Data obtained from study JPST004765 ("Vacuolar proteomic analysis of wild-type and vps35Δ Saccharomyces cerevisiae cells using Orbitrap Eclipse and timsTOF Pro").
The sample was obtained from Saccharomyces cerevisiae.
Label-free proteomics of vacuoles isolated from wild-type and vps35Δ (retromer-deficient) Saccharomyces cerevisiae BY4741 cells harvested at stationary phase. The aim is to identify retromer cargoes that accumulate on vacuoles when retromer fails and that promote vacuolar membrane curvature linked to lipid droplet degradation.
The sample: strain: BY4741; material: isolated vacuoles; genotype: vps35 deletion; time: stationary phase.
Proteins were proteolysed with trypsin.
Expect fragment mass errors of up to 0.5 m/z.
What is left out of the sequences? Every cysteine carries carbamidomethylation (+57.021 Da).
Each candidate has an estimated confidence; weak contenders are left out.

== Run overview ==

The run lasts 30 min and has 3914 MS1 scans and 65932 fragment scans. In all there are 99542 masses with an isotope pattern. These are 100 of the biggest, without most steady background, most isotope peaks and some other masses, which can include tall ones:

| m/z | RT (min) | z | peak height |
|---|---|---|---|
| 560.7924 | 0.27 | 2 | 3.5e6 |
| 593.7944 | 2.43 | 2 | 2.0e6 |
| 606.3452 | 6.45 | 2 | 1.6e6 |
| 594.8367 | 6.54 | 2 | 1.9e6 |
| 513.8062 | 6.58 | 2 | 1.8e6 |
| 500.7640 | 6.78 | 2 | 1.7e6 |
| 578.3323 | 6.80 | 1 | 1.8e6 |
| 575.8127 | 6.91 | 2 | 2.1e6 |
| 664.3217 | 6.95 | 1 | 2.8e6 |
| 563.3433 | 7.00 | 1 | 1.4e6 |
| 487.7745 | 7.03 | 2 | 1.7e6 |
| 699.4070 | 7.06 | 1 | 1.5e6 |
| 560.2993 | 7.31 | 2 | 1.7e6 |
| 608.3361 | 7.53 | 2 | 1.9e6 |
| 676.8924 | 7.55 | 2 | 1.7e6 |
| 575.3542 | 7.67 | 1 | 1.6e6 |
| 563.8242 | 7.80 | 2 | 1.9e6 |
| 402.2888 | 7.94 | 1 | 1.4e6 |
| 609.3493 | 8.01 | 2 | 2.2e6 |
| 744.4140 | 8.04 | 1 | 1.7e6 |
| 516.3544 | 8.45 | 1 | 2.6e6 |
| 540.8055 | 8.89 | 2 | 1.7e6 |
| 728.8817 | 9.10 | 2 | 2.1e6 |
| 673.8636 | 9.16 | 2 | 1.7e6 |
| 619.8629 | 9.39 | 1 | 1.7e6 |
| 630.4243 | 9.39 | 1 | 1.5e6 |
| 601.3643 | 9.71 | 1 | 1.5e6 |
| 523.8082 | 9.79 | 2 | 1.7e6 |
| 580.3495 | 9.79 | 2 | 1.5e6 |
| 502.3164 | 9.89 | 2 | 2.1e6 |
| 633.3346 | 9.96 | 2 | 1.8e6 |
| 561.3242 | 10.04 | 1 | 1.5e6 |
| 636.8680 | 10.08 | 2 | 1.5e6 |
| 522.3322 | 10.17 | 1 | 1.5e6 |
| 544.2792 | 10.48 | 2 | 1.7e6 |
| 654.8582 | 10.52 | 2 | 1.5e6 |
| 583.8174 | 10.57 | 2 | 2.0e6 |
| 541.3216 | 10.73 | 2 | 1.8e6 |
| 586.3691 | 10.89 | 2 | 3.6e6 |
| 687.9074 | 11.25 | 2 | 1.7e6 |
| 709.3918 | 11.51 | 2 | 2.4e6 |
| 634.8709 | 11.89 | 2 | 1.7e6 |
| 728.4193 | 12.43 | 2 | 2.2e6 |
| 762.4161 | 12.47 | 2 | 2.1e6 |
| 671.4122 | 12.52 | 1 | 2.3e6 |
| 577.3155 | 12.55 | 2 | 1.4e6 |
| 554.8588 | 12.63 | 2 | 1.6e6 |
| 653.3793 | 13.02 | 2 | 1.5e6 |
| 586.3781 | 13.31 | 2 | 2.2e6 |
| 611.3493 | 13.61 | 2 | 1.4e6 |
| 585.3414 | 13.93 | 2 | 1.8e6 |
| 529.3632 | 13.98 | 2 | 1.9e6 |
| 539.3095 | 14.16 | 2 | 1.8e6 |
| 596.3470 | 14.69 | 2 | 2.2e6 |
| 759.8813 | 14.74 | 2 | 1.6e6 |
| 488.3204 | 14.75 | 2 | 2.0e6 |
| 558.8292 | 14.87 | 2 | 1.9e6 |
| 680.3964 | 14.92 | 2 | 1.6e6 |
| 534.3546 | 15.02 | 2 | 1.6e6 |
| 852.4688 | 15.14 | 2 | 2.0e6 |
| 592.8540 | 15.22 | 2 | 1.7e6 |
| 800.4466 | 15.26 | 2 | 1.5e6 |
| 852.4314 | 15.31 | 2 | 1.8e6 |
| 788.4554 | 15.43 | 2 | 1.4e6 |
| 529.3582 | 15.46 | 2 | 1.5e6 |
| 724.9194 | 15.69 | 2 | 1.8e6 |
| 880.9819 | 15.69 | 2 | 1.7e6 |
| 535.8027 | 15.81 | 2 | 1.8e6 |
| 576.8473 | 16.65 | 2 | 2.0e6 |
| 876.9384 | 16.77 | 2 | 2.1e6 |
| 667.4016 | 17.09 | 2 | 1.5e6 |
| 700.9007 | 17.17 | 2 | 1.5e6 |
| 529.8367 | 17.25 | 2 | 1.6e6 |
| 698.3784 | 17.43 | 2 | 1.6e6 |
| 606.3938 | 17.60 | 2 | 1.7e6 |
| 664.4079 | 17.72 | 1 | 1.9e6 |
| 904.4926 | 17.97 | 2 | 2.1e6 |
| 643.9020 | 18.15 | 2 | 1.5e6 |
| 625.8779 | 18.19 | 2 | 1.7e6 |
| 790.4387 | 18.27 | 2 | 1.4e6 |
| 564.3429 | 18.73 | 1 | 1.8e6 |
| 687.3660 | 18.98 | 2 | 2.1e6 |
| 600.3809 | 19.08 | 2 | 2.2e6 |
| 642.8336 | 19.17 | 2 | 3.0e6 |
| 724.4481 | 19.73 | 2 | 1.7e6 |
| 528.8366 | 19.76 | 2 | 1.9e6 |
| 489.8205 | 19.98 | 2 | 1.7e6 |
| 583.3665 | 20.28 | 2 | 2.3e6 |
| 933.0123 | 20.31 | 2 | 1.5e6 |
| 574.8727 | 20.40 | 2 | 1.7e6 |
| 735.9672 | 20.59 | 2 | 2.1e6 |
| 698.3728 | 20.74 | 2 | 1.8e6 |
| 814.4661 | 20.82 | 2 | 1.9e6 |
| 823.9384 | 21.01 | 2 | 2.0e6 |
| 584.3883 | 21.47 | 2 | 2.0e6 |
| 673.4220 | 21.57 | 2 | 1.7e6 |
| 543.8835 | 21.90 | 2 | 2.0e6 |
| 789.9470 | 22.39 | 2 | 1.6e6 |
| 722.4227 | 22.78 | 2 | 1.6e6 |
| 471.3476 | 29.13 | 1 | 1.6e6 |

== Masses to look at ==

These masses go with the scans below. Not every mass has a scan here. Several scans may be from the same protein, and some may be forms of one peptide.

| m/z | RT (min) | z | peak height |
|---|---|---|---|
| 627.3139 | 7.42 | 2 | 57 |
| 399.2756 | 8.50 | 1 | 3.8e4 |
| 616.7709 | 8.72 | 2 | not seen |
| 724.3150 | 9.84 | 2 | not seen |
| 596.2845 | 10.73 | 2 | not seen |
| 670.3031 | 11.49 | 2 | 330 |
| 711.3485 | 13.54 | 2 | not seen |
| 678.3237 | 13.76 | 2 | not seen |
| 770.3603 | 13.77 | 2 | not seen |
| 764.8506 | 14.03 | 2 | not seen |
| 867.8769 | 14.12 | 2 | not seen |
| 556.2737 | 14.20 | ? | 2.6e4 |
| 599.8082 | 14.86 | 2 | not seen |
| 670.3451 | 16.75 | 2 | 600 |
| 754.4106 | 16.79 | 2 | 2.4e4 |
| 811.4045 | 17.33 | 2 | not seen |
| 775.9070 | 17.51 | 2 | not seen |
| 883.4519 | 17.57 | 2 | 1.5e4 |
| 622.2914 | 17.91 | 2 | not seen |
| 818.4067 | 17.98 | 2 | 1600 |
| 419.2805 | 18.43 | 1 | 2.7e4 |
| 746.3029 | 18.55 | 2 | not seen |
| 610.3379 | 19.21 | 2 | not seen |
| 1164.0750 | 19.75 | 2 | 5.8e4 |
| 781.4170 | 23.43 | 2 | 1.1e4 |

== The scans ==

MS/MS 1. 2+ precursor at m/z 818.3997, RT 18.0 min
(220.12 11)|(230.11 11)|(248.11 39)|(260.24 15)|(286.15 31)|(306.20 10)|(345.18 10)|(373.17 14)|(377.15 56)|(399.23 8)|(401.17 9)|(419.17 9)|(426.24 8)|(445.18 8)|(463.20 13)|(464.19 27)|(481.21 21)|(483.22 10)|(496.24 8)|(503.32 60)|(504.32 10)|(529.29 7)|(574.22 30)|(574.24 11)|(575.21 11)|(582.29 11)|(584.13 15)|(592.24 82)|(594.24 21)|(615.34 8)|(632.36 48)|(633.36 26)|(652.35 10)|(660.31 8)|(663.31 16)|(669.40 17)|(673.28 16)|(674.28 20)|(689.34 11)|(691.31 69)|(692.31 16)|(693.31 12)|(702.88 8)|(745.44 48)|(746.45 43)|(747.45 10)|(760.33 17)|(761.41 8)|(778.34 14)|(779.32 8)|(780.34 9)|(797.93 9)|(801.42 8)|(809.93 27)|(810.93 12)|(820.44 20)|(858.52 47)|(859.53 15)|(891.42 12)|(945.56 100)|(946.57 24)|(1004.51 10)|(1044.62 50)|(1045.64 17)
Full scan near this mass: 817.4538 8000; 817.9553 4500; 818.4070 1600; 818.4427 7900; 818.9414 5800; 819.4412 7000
Leading candidate: SCESQVSLLENELK (very strong, 99%)
Source protein: Glucosidase 2 subunit beta (GTB1, Q04924)
Peak identities: 260.24 [y2+]; 503.32 [y4+]; 632.36 [y5+]; 745.44 [y6+]; 858.52 [y7+]; 945.56 [y8+]; 1044.62 [y9+]; 248.11 [b2+]; 377.15 [b3+]; 464.19 [b4+]; 592.24 [b5+]; 691.31 [b6+]; 778.34 [b7+]; 891.42 [b8+]; 1004.51 [b9+]; 615.34 [y5-NH3+]; 230.11 [b2-H2O+]; 574.22 [b5-H2O+]; 673.28 [b6-H2O+]; 674.28 [b6-NH3+]; 760.33 [b7-H2O+]; 220.12 [a2+]; 663.31 [a6+]; 504.32 [y4+ isotope]; 633.36 [y5+ isotope]; 692.31 [b6+ isotope]; 761.41 [b7-H2O+ isotope]; 779.32 [b7+ isotope]; 859.53 [y7+ isotope]; 946.57 [y8+ isotope]; 1045.64 [y9+ isotope]

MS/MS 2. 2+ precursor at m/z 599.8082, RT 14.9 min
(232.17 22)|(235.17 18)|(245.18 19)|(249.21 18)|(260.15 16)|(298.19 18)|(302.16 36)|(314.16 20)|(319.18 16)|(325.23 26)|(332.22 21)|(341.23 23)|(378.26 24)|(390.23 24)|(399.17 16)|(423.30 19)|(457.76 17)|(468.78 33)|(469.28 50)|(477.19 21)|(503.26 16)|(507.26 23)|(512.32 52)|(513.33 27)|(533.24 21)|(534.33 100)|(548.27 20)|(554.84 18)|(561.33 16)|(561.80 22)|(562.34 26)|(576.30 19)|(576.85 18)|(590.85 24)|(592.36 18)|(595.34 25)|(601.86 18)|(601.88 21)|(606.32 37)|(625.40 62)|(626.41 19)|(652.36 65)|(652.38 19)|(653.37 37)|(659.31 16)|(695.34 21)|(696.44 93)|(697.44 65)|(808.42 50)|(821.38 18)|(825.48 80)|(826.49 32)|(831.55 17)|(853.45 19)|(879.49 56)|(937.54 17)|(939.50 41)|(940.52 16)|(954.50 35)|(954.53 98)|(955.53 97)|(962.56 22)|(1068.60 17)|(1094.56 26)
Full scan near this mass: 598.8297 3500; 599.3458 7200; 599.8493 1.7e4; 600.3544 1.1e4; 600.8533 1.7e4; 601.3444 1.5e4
Leading candidate: MLEEAIDHLK (very strong, 99%)
Source protein: Protein MLP2 (MLP2, P40457)
Peak identities: 260.15 [y2+]; 512.32 [y4+]; 625.40 [y5+]; 696.44 [y6+]; 825.48 [y7+]; 954.53 [y8+]; 534.33 [y9++]; 245.18 [b2+]; 503.26 [b4+]; 939.50 [b8+]; 937.54 [y8-NH3+]; 590.85 [p-H2O++]; 626.41 [y5+ isotope]; 826.49 [y7+ isotope]; 940.52 [b8+ isotope]

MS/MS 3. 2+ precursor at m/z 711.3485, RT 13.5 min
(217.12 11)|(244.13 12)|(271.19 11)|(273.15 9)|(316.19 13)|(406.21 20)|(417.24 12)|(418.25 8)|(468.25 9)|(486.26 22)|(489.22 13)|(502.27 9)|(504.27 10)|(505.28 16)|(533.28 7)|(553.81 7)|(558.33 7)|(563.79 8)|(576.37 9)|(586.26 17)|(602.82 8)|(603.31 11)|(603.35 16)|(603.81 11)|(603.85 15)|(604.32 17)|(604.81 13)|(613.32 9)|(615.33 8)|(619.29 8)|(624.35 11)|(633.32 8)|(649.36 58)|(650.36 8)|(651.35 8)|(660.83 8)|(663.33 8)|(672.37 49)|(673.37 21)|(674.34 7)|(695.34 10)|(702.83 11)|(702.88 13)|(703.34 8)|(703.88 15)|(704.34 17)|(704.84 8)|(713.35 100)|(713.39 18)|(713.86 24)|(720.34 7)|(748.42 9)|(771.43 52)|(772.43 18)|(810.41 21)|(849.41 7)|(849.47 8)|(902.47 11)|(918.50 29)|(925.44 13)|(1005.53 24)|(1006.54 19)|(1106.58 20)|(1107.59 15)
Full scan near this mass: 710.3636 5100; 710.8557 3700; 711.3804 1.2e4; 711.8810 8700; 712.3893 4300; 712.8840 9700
Leading candidate: SEVTSFVNENAPK (very strong, 99%)
Source protein: Glucosidase 2 subunit beta (GTB1, Q04924)
Peak identities: 244.13 [y2+]; 558.33 [y5+]; 672.37 [y6+]; 771.43 [y7+]; 918.50 [y8+]; 1005.53 [y9+]; 1106.58 [y10+]; 553.81 [y10++]; 603.35 [y11++]; 217.12 [b2+]; 316.19 [b3+]; 417.24 [b4+]; 504.27 [b5+]; 486.26 [b5-H2O+]; 633.32 [b6-H2O+]; 673.37 [y6+ isotope]; 772.43 [y7+ isotope]; 1006.54 [y9+ isotope]

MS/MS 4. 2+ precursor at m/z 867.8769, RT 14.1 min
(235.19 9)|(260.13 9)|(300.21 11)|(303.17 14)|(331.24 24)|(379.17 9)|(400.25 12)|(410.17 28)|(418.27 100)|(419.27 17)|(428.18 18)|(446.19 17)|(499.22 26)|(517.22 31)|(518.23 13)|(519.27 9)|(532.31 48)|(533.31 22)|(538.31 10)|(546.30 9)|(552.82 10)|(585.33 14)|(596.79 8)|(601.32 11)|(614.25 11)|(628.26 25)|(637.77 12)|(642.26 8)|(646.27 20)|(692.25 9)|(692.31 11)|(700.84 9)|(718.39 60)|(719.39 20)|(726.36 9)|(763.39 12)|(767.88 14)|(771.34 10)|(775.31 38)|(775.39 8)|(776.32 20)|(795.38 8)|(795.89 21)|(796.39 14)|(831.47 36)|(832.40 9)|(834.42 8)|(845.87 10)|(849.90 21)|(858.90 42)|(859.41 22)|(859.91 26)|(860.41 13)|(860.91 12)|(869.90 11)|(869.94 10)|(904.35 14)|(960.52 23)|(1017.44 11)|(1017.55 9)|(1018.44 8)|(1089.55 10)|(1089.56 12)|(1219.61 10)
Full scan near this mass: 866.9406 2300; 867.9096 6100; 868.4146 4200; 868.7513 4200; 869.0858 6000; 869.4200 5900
Leading candidate: GSGEDAEEELWNSPSK (very strong, 99%)
Source protein: Protein MLP2 (MLP2, P40457)
Peak identities: 418.27 [y4+]; 532.31 [y5+]; 718.39 [y6+]; 831.47 [y7+]; 960.52 [y8+]; 1089.56 [y9+]; 795.89 [y14++]; 446.19 [b5+]; 517.22 [b6+]; 646.27 [b7+]; 775.31 [b8+]; 904.35 [b9+]; 1017.44 [b10+]; 400.25 [y4-H2O+]; 428.18 [b5-H2O+]; 499.22 [b6-H2O+]; 628.26 [b7-H2O+]; 303.17 [a4+]; 331.24 [y3+ or b4+]; 858.90 [p-H2O++]; 419.27 [y4+ isotope]; 518.23 [b6+ isotope]; 533.31 [y5+ isotope]; 719.39 [y6+ isotope]; 832.40 [y7+ isotope]

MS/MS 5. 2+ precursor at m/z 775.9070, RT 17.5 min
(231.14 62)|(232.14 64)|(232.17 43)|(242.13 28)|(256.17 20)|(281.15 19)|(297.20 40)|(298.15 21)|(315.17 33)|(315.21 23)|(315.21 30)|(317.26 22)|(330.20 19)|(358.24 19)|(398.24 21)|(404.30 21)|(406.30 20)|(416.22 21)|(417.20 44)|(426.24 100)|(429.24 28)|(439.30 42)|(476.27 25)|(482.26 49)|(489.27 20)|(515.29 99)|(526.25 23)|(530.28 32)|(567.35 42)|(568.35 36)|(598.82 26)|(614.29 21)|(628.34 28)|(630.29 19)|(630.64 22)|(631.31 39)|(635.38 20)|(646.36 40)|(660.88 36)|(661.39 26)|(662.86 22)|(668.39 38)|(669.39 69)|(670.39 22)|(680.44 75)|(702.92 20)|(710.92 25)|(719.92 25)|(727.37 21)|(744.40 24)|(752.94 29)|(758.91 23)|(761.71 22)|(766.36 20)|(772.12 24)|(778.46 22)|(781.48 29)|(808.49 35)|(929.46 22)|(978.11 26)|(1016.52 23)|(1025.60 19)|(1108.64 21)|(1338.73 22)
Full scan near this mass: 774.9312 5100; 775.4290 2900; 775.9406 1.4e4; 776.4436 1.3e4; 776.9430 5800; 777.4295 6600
Leading candidate: NVTEADIQLYSGLK (very strong, 99%)
Source protein: RNA end formation protein 2 (REF2, P42073)
Peak identities: 317.26 [y3+]; 404.30 [y4+]; 567.35 [y5+]; 680.44 [y6+]; 808.49 [y7+]; 669.39 [y12++]; 315.17 [b3+]; 515.29 [b5+]; 630.29 [b6+]; 242.13 [y2-H2O+]; 297.20 [b3-H2O+]; 426.24 [b4-H2O+]; 416.22 [a4+]

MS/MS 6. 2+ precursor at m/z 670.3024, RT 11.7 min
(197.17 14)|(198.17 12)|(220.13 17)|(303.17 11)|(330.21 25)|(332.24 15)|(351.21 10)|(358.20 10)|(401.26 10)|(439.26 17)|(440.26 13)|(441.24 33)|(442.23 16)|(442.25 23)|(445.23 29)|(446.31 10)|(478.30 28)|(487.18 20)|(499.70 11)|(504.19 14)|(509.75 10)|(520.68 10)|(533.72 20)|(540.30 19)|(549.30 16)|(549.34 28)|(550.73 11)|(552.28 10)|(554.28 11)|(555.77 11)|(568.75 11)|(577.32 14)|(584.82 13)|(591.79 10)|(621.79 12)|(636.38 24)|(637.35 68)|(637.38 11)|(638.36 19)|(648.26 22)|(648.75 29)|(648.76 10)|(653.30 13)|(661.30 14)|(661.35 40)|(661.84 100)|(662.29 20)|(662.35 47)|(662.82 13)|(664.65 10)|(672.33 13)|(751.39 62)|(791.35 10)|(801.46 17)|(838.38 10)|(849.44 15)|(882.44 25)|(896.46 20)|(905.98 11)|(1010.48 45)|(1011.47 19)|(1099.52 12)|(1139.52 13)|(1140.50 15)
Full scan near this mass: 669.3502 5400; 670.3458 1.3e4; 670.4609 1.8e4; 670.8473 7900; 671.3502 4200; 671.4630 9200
Leading candidate: SLEDGSDSAFKPS (very strong, 99%)
Source protein: Protein SLY1 (SLY1, P22213)
Peak identities: 478.30 [y4+]; 549.34 [y5+]; 636.38 [y6+]; 751.39 [y7+]; 838.38 [y8+]; 1010.48 [y10+]; 1139.52 [y11+]; 330.21 [b3+]; 445.23 [b4+]; 791.35 [b8+]; 661.35 [p-H2O++]; 446.31 [b4+ isotope]; 1011.47 [y10+ isotope]

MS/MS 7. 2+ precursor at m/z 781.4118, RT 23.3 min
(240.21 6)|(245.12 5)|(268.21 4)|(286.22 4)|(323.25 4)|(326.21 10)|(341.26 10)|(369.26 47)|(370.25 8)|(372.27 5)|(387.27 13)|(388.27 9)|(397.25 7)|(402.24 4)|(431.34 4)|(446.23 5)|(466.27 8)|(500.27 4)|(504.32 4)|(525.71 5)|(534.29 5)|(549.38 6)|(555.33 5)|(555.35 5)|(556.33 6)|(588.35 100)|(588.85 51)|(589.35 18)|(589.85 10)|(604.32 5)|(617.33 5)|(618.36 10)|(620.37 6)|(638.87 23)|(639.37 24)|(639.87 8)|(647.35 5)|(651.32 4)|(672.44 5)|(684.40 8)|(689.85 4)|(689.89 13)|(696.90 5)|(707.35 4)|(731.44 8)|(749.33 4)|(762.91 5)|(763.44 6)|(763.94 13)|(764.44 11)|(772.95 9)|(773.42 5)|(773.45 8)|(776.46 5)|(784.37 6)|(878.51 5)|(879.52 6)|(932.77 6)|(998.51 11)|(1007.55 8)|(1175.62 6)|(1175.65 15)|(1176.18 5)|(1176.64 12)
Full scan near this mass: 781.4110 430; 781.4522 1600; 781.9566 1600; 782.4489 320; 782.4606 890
Leading candidate: AITTPAEFLNEISR (very strong, 99%)
Source protein: Protein SLY1 (SLY1, P22213)
Peak identities: 504.32 [y4+]; 618.36 [y5+]; 731.44 [y6+]; 878.51 [y7+]; 1007.55 [y8+]; 1175.65 [y10+]; 588.35 [y10++]; 638.87 [y11++]; 286.22 [b3+]; 387.27 [b4+]; 555.33 [b6+]; 684.40 [b7+]; 245.12 [y2-NH3+]; 268.21 [b3-H2O+]; 369.26 [b4-H2O+]; 466.27 [b5-H2O+]

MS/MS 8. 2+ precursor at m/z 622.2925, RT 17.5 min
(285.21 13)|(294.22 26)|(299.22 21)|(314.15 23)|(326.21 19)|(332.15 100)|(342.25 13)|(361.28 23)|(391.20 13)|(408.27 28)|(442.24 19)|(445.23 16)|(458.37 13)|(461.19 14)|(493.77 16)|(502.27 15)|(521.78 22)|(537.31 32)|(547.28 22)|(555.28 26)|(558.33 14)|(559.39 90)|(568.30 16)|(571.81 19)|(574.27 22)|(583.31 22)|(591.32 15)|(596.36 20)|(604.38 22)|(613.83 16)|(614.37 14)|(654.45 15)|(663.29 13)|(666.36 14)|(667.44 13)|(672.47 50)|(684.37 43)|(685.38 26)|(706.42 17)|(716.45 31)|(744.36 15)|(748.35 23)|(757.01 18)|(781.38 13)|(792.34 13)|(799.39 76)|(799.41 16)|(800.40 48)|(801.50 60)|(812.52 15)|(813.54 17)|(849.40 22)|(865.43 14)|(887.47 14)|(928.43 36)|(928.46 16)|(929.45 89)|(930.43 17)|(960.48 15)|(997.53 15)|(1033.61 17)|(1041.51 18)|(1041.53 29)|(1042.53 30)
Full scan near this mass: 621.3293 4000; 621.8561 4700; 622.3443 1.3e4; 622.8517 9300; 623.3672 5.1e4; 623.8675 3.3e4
Leading candidate: TTLEDFENFK (very strong, 99%)
Source protein: Protein MLP2 (MLP2, P40457)
Peak identities: 294.22 [y2+]; 408.27 [y3+]; 537.31 [y4+]; 684.37 [y5+]; 799.39 [y6+]; 928.43 [y7+]; 1041.53 [y8+]; 571.81 [y9++]; 445.23 [b4+]; 666.36 [y5-H2O+]; 781.38 [y6-H2O+]; 391.20 [y3-NH3+ or y6-H2O++]

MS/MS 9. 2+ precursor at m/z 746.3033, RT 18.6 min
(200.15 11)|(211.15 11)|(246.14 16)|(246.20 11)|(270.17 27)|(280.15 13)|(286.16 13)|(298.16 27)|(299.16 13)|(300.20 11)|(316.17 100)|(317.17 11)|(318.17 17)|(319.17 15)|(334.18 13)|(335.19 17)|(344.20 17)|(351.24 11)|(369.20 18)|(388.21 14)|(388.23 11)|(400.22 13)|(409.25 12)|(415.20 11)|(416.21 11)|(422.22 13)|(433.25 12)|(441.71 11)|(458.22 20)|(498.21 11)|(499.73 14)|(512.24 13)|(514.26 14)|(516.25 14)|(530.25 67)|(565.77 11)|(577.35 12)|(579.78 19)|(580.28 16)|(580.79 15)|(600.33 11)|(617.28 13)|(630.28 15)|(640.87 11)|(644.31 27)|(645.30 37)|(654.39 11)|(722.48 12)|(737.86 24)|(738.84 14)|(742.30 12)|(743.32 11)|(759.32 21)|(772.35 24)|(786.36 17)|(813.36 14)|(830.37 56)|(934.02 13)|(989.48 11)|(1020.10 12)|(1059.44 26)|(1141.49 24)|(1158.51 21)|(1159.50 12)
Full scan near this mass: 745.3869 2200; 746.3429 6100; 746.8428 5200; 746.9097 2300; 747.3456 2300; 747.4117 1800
Leading candidate: EWAEENADNVEW (very strong, 99%)
Source protein: Small ribosomal subunit protein uS2B (RPS0B, P46654) (or a close relative)
Peak identities: 334.18 [y2+]; 433.25 [y3+]; 316.17 [b2+]; 516.25 [b4+]; 645.30 [b5+]; 759.32 [b6+]; 830.37 [b7+]; 1059.44 [b9+]; 1158.51 [b10+]; 415.20 [y3-H2O+]; 530.25 [y4-NH3+]; 644.31 [y5-H2O+]; 298.16 [b2-H2O+]; 369.20 [b3-H2O+]; 498.21 [b4-H2O+]; 742.30 [b6-NH3+]; 813.36 [b7-NH3+]; 1141.49 [b10-NH3+]; 617.28 [a5+]

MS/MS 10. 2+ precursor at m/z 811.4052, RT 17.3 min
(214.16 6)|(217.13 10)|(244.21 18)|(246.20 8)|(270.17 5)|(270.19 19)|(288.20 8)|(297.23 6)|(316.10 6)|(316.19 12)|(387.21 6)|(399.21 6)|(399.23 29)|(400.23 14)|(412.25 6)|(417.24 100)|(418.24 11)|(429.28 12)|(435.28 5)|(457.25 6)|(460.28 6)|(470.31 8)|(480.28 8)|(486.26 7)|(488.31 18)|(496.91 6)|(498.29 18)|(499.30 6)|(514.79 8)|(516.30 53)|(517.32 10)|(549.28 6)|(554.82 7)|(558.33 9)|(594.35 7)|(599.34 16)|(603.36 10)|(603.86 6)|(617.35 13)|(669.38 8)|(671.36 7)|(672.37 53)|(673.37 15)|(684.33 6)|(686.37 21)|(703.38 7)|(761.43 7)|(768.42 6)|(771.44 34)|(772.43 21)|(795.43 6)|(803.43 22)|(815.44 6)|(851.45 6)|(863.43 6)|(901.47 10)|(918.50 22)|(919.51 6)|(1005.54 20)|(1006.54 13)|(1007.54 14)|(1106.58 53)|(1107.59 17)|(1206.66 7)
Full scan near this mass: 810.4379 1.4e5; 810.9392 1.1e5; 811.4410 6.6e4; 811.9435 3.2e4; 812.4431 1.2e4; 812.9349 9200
Relative to scan 3, this peptide measures about 200.11 Da heavier. The peaks in common include scan 3's y2+, y5+, y6+, y7+, y8+, y9+, y10+ and y11++. Moved by the same mass: scan 3's b2+ to 417.24 (b4+ here), b3+ to 516.30 (b5+ here), b4+ to 617.35 (b6+ here).
Leading candidate: SLSEVTSFVNENAPK (very strong, 99%)
Source protein: Glucosidase 2 subunit beta (GTB1, Q04924)
Peak identities: 244.21 [y2+]; 429.28 [y4+]; 558.33 [y5+]; 672.37 [y6+]; 771.44 [y7+]; 918.50 [y8+]; 1005.54 [y9+]; 1106.58 [y10+]; 603.36 [y11++]; 288.20 [b3+]; 417.24 [b4+]; 516.30 [b5+]; 617.35 [b6+]; 851.45 [b8+]; 297.23 [y3-H2O+]; 412.25 [y4-NH3+]; 901.47 [y8-NH3+]; 594.35 [y11-H2O++]; 270.19 [b3-H2O+]; 399.23 [b4-H2O+]; 498.29 [b5-H2O+]; 599.34 [b6-H2O+]; 686.37 [b7-H2O+]; 488.31 [a5+]; 418.24 [b4+ isotope]; 517.32 [b5+ isotope]; 673.37 [y6+ isotope]; 772.43 [y7+ isotope]; 919.51 [y8+ isotope]; 1006.54 [y9+ isotope]; 1107.59 [y10+ isotope]

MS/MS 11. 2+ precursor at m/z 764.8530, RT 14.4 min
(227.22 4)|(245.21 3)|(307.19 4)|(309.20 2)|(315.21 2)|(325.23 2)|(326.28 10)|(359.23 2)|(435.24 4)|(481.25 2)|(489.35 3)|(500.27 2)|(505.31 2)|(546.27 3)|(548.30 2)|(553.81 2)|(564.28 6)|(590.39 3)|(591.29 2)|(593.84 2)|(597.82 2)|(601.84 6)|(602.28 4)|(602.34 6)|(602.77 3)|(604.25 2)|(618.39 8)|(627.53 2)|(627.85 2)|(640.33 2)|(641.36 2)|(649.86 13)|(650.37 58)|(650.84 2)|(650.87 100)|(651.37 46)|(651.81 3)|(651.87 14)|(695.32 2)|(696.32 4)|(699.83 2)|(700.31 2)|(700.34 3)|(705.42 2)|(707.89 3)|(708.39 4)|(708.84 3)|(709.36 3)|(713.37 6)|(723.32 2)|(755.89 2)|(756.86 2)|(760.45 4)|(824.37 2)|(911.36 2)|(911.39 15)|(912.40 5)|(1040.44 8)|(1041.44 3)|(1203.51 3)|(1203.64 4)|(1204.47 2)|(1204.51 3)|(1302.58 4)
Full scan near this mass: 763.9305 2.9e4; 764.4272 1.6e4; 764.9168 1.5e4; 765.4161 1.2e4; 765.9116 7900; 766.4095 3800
Leading candidate: ILVYESEMEQCK (strong, 90%)
Source protein: Protein MLP2 (MLP2, P40457)
Peak identities: 307.19 [y2+]; 435.24 [y3+]; 564.28 [y4+]; 695.32 [y5+]; 911.39 [y7+]; 1040.44 [y8+]; 1203.64 [y9+]; 602.34 [y9++]; 1302.58 [y10+]; 708.39 [y11++]; 227.22 [b2+]; 326.28 [b3+]; 489.35 [b4+]; 618.39 [b5+]; 705.42 [b6+]; 546.27 [y4-H2O+]; 590.39 [a5+]; 912.40 [y7+ isotope]; 1041.44 [y8+ isotope]; 1204.47 [y9+ isotope]

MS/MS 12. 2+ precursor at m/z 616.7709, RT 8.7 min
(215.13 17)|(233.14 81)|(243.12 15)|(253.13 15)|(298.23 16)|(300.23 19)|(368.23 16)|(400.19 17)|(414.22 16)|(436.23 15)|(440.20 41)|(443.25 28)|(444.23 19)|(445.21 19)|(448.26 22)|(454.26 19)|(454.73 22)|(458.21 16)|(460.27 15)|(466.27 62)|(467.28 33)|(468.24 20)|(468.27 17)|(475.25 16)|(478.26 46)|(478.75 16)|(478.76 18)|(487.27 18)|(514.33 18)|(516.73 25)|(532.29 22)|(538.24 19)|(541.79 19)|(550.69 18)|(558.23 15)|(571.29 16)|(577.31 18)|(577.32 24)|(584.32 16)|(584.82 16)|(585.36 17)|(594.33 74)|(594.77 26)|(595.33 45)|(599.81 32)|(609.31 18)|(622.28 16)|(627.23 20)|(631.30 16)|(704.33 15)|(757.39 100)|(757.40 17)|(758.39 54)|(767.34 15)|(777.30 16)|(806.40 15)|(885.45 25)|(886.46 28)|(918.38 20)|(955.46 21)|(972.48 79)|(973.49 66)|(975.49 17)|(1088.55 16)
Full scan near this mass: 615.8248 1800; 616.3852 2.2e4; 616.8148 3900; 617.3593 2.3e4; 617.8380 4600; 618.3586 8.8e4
Leading candidate: EMSQYQSTMK (strong, 90%)
Source protein: Protein MLP2 (MLP2, P40457)
Peak identities: 466.27 [y4+]; 594.33 [y5+]; 757.39 [y6+]; 885.45 [y7+]; 443.25 [y7++]; 972.48 [y8+]; 767.34 [b6+]; 955.46 [b8+]; 577.32 [y5-NH3+]; 243.12 [b2-H2O+]; 458.21 [b4-H2O+]; 622.28 [b5-NH3+]; 233.14 [a2+]; 448.26 [a4+ or y4-H2O+]

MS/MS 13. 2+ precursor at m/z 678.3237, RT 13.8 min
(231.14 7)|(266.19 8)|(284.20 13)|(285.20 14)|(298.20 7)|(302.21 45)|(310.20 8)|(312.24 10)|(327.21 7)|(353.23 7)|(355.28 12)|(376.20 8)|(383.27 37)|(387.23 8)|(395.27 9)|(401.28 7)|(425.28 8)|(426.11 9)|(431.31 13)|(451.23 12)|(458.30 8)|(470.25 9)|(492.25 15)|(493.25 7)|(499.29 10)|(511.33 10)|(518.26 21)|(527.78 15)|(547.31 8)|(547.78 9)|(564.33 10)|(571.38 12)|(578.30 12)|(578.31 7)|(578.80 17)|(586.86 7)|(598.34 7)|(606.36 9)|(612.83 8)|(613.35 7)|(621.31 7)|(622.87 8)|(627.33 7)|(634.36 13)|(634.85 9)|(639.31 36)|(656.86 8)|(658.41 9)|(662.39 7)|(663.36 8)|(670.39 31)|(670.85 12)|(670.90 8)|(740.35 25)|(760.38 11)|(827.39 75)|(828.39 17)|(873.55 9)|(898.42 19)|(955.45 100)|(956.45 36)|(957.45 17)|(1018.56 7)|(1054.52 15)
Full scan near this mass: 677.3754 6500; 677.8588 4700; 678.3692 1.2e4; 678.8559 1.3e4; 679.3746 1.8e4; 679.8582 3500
Leading candidate: SITVGASTFSDDR (very strong, 99%)
Source protein: Subtilisin-like protease 3 (YSP3, P25036)
Peak identities: 492.25 [y4+]; 639.31 [y5+]; 740.35 [y6+]; 827.39 [y7+]; 898.42 [y8+]; 955.45 [y9+]; 1054.52 [y10+]; 527.78 [y10++]; 578.30 [y11++]; 634.85 [y12++]; 302.21 [b3+]; 401.28 [b4+]; 458.30 [b5+]; 387.23 [y3-H2O+]; 621.31 [y5-H2O+]; 284.20 [b3-H2O+]; 383.27 [b4-H2O+]; 511.33 [b6-H2O+]; 598.34 [b7-H2O+]; 828.39 [y7+ isotope]; 956.45 [y9+ isotope]

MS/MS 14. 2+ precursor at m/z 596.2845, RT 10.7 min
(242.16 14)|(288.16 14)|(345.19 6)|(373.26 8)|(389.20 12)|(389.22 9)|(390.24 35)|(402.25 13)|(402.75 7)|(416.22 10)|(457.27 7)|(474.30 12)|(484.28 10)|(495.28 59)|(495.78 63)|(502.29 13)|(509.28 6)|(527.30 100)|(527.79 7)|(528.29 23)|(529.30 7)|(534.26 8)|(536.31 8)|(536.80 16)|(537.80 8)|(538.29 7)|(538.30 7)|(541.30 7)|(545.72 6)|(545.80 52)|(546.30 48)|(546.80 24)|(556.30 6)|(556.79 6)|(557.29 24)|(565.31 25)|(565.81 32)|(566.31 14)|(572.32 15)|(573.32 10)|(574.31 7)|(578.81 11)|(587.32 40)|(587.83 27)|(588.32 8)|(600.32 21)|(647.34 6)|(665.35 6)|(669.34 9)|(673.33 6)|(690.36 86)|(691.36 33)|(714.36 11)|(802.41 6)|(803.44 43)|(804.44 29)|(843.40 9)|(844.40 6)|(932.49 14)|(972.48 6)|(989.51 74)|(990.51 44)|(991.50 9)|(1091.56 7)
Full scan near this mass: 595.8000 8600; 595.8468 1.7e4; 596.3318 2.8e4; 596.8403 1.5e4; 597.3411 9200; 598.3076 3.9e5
Leading candidate: TTGELYHNEK (very strong, 99%)
Source protein: Probable oxidoreductase AIM17 (AIM17, P23180)
Peak identities: 390.24 [y3+]; 527.30 [y4+]; 690.36 [y5+]; 803.44 [y6+]; 932.49 [y7+]; 989.51 [y8+]; 495.28 [y8++]; 545.80 [y9++]; 389.20 [b4+]; 502.29 [b5+]; 665.35 [b6+]; 802.41 [b7+]; 373.26 [y3-NH3+]; 509.28 [y4-H2O+]; 673.33 [y5-NH3+]; 972.48 [y8-NH3+]; 536.80 [y9-H2O++]; 242.16 [b3-H2O+]; 484.28 [b5-H2O+]; 647.34 [b6-H2O+]; 474.30 [a5+]; 587.32 [p-H2O++]; 691.36 [y5+ isotope]; 804.44 [y6+ isotope]; 990.51 [y8+ isotope]

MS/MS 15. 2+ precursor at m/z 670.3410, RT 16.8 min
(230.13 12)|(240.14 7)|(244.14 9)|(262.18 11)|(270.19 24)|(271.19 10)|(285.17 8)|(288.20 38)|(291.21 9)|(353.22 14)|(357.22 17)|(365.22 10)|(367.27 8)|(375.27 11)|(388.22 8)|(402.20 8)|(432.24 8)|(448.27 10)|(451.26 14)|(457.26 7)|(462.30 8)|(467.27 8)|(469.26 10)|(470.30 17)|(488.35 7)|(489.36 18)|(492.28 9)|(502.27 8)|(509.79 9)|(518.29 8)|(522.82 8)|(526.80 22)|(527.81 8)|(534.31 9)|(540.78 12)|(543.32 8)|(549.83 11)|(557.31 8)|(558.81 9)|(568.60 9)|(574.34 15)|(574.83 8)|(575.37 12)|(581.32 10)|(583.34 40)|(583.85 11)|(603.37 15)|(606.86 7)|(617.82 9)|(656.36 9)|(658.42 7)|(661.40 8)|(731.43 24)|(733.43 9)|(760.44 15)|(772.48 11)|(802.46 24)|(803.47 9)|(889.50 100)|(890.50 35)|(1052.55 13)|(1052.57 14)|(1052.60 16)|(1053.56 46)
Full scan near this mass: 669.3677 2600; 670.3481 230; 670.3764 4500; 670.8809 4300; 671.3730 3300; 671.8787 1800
Leading candidate: SSLYSAQDLLDK (very strong, 99%)
Source protein: Protein MLP2 (MLP2, P40457)
Peak identities: 262.18 [y2+]; 375.27 [y3+]; 488.35 [y4+]; 603.37 [y5+]; 731.43 [y6+]; 802.46 [y7+]; 889.50 [y8+]; 1052.60 [y9+]; 526.80 [y9++]; 583.34 [y10++]; 288.20 [b3+]; 451.26 [b4+]; 244.14 [y2-H2O+]; 470.30 [y4-H2O+]; 270.19 [b3-H2O+]; 581.32 [a6+]; 357.22 [y3-H2O+ or y6-H2O++]; 661.40 [p-H2O++]; 803.47 [y7+ isotope]; 890.50 [y8+ isotope]

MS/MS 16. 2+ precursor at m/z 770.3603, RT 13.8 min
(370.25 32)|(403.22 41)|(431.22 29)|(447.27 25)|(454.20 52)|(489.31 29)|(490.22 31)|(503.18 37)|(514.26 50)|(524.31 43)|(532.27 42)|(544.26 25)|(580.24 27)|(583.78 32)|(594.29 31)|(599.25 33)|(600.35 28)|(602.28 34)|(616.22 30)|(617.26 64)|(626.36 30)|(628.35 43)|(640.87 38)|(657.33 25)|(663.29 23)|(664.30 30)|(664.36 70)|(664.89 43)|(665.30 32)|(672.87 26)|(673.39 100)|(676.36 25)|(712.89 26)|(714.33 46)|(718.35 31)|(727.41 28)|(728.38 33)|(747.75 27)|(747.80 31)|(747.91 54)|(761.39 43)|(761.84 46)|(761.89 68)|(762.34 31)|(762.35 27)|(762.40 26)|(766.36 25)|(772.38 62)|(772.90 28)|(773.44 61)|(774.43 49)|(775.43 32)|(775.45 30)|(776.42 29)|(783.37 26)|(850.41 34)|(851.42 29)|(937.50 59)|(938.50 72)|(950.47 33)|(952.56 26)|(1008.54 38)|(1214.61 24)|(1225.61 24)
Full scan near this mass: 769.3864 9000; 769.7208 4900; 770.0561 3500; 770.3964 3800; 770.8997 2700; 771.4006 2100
Leading candidate: SDLSEAYTPSLNDK (strong, 90%)
Source protein: Glucosidase 2 subunit beta (GTB1, Q04924)
Peak identities: 489.31 [y4+]; 673.39 [y6+]; 774.43 [y7+]; 937.50 [y8+]; 1008.54 [y9+]; 403.22 [b4+]; 532.27 [b5+]; 766.36 [b7+]; 514.26 [b5-H2O+]; 761.39 [p-H2O++]

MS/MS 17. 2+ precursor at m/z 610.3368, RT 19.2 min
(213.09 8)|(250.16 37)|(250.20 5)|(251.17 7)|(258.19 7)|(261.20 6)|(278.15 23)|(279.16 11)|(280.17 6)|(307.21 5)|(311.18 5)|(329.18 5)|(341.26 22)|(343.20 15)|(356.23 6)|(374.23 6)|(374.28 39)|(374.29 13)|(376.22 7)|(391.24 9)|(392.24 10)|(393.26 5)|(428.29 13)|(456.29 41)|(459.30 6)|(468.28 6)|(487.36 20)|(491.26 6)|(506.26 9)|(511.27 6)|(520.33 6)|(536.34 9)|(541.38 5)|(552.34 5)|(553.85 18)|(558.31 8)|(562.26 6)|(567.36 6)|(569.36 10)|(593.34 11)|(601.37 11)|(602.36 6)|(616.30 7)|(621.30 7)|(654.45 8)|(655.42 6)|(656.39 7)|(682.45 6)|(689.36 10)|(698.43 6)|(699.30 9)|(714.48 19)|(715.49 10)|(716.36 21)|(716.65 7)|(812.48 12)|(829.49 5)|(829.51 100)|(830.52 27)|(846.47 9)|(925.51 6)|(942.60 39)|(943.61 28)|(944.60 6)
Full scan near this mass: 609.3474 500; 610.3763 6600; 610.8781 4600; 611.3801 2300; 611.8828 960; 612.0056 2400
Leading candidate: NYIDNLILNK (very strong, 99%)
Source protein: RNA end formation protein 2 (REF2, P42073)
Peak identities: 374.28 [y3+]; 487.36 [y4+]; 714.48 [y6+]; 829.51 [y7+]; 942.60 [y8+]; 278.15 [b2+]; 391.24 [b3+]; 506.26 [b4+]; 846.47 [b7+]; 356.23 [y3-H2O+]; 812.48 [y7-NH3+]; 925.51 [y8-NH3+]; 716.36 [b6-NH3+]; 250.16 [a2+]; 601.37 [p-H2O++]; 715.49 [y6+ isotope]; 830.52 [y7+ isotope]; 943.61 [y8+ isotope]

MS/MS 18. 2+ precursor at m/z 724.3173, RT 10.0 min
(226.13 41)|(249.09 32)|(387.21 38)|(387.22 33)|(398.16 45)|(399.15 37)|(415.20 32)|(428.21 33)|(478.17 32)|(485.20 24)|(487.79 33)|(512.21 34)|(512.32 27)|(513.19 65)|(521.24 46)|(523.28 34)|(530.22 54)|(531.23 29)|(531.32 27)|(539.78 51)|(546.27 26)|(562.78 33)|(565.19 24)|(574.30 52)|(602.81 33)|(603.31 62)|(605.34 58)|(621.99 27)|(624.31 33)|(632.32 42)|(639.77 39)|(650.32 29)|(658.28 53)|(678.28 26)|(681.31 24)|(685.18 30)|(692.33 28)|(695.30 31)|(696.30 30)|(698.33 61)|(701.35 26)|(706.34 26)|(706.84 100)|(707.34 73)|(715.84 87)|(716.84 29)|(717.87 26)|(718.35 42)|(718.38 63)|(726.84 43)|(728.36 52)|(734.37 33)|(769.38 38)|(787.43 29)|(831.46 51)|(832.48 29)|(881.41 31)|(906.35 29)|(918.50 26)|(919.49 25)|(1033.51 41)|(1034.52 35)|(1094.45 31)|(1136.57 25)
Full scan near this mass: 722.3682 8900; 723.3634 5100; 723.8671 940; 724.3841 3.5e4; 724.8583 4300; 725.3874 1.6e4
Leading candidate: DQGNDSLNDDLNK (very strong, 99%)
Source protein: Protein MLP2 (MLP2, P40457)
Peak identities: 718.38 [y6+]; 831.46 [y7+]; 918.50 [y8+]; 1033.51 [y9+]; 574.30 [y10++]; 602.81 [y11++]; 415.20 [b4+]; 530.22 [b5+]; 701.35 [y6-NH3+]; 226.13 [b2-H2O+]; 398.16 [b4-NH3+]; 512.21 [b5-H2O+]; 513.19 [b5-NH3+]; 832.48 [y7+ isotope]; 1034.52 [y9+ isotope]

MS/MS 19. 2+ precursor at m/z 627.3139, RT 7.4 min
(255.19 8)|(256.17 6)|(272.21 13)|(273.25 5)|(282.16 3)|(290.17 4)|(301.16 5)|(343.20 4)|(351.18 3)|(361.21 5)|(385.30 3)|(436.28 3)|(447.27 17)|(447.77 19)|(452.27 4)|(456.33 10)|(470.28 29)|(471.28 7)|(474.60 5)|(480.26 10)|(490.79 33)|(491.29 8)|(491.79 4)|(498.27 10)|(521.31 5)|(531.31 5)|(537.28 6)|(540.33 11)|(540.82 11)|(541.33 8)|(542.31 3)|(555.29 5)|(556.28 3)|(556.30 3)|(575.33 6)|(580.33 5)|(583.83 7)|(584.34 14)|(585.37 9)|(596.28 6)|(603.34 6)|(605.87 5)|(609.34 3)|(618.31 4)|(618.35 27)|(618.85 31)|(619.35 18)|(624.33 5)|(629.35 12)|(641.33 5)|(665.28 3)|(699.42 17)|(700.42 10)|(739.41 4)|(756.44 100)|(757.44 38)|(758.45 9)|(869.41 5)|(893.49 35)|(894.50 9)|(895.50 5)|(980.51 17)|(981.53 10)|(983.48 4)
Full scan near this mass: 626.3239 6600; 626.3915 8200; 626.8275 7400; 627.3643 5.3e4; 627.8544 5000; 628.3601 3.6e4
Leading candidate: SSVSHGNEAIPR (very strong, 99%)
Source protein: Vacuolar amino acid transporter 4 (AVT4, P50944)
Peak identities: 272.21 [y2+]; 385.30 [y3+]; 456.33 [y4+]; 585.37 [y5+]; 699.42 [y6+]; 756.44 [y7+]; 893.49 [y8+]; 447.27 [y8++]; 980.51 [y9+]; 490.79 [y9++]; 583.83 [y11++]; 361.21 [b4+]; 498.27 [b5+]; 555.29 [b6+]; 869.41 [b9+]; 255.19 [y2-NH3+]; 739.41 [y7-NH3+]; 343.20 [b4-H2O+]; 480.26 [b5-H2O+]; 537.28 [b6-H2O+]; 470.28 [a5+]; 641.33 [a7+]; 540.33 [y10++ or b11++]; 618.35 [p-H2O++]; 757.44 [y7+ isotope]; 894.50 [y8+ isotope]; 981.53 [y9+ isotope]

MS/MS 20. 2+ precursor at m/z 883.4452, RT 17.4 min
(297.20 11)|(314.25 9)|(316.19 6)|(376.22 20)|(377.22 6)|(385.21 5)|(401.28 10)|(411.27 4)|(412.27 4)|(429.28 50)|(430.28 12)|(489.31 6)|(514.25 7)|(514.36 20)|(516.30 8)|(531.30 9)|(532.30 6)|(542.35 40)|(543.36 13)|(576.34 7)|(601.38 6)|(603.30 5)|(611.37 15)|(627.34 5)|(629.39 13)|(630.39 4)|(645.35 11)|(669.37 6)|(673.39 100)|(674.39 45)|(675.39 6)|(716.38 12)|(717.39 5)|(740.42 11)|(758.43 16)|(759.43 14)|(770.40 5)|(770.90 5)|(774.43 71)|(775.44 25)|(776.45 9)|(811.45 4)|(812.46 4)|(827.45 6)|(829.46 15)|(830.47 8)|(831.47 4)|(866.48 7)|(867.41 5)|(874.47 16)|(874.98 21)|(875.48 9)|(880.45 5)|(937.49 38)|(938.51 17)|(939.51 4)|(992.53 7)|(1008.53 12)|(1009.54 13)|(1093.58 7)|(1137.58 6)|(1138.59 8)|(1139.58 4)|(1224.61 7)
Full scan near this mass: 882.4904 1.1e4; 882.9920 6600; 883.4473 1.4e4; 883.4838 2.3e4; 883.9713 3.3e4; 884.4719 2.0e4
Relative to scan 16, the neutral mass is about 226.17 Da heavier. Shared peaks include that scan's y4+, y6+, y7+, y8+ and y9+. Moved by the same mass: that scan's b4+ to 629.39 (b6+ here), b5+ to 758.43 (b7+ here), b7+ to 992.53 (b9+ here).
Leading candidate: ILSDLSEAYTPSLNDK (very strong, 99%)
Source protein: Glucosidase 2 subunit beta (GTB1, Q04924)
Peak identities: 376.22 [y3+]; 489.31 [y4+]; 576.34 [y5+]; 673.39 [y6+]; 774.43 [y7+]; 937.49 [y8+]; 1008.53 [y9+]; 1137.58 [y10+]; 1224.61 [y11+]; 669.37 [y12++]; 770.40 [y14++]; 314.25 [b3+]; 429.28 [b4+]; 542.35 [b5+]; 629.39 [b6+]; 758.43 [b7+]; 829.46 [b8+]; 992.53 [b9+]; 1093.58 [b10+]; 297.20 [b3-NH3+]; 411.27 [b4-H2O+]; 412.27 [b4-NH3+]; 611.37 [b6-H2O+]; 740.42 [b7-H2O+]; 811.45 [b8-H2O+]; 401.28 [a4+]; 514.36 [a5+]; 601.38 [a6+]; 874.47 [p-H2O++]; 377.22 [y3+ isotope]; 430.28 [b4+ isotope]; 543.36 [b5+ isotope]; 630.39 [b6+ isotope]; 674.39 [y6+ isotope]; 775.44 [y7+ isotope]; 830.47 [b8+ isotope]; 938.51 [y8+ isotope]

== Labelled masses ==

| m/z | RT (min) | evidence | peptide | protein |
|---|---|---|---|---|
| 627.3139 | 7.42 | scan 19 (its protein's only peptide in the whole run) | SSVSHGNEAIPR | AVT4 (rests on one peptide) |
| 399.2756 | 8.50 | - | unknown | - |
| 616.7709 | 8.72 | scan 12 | EMSQYQSTMK | MLP2 |
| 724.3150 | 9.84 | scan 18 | DQGNDSLNDDLNK | MLP2 |
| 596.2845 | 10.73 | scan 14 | TTGELYHNEK | AIM17 |
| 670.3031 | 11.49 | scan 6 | SLEDGSDSAFKPS | SLY1 |
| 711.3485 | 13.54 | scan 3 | SEVTSFVNENAPK | GTB1 |
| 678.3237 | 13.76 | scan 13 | SITVGASTFSDDR | YSP3 |
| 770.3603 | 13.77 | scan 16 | SDLSEAYTPSLNDK | GTB1 |
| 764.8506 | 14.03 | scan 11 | ILVYESEMEQCK | MLP2 |
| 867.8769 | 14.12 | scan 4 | GSGEDAEEELWNSPSK | MLP2 |
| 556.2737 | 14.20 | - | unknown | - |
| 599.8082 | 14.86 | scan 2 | MLEEAIDHLK | MLP2 |
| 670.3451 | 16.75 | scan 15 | SSLYSAQDLLDK | MLP2 |
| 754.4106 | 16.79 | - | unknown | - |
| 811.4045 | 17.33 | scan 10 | SLSEVTSFVNENAPK | GTB1 |
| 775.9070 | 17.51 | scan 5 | NVTEADIQLYSGLK | REF2 |
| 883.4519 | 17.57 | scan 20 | ILSDLSEAYTPSLNDK | GTB1 |
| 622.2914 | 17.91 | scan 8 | TTLEDFENFK | MLP2 |
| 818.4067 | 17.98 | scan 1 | SCESQVSLLENELK | GTB1 |
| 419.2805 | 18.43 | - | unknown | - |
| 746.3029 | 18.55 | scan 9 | EWAEENADNVEW | RPS0B (or a close relative) |
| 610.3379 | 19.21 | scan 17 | NYIDNLILNK | REF2 |
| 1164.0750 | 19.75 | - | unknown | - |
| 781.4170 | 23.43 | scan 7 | AITTPAEFLNEISR | SLY1 |

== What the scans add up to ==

- Scans 1, 3, 10, 16 and 20: 5 peptides of Glucosidase 2 subunit beta (GTB1, Q04924). These scans cover residues 268-283, 422-436 and 489-502 of its 702 residues.
- Scans 2, 4, 8, 11, 12, 15 and 18: 7 peptides of Protein MLP2 (MLP2, P40457). These scans cover residues 132-144, 654-663, 672-681, 1000-1009, 1037-1048, 1229-1240 and 1500-1515 of its 1679 residues.
- Scans 5 and 17: 2 peptides of RNA end formation protein 2 (REF2, P42073). These scans cover residues 71-84 and 132-141 of its 533 residues.
- Scans 6 and 7: 2 peptides of Protein SLY1 (SLY1, P22213). These scans cover residues 508-520 and 642-655 of its 666 residues.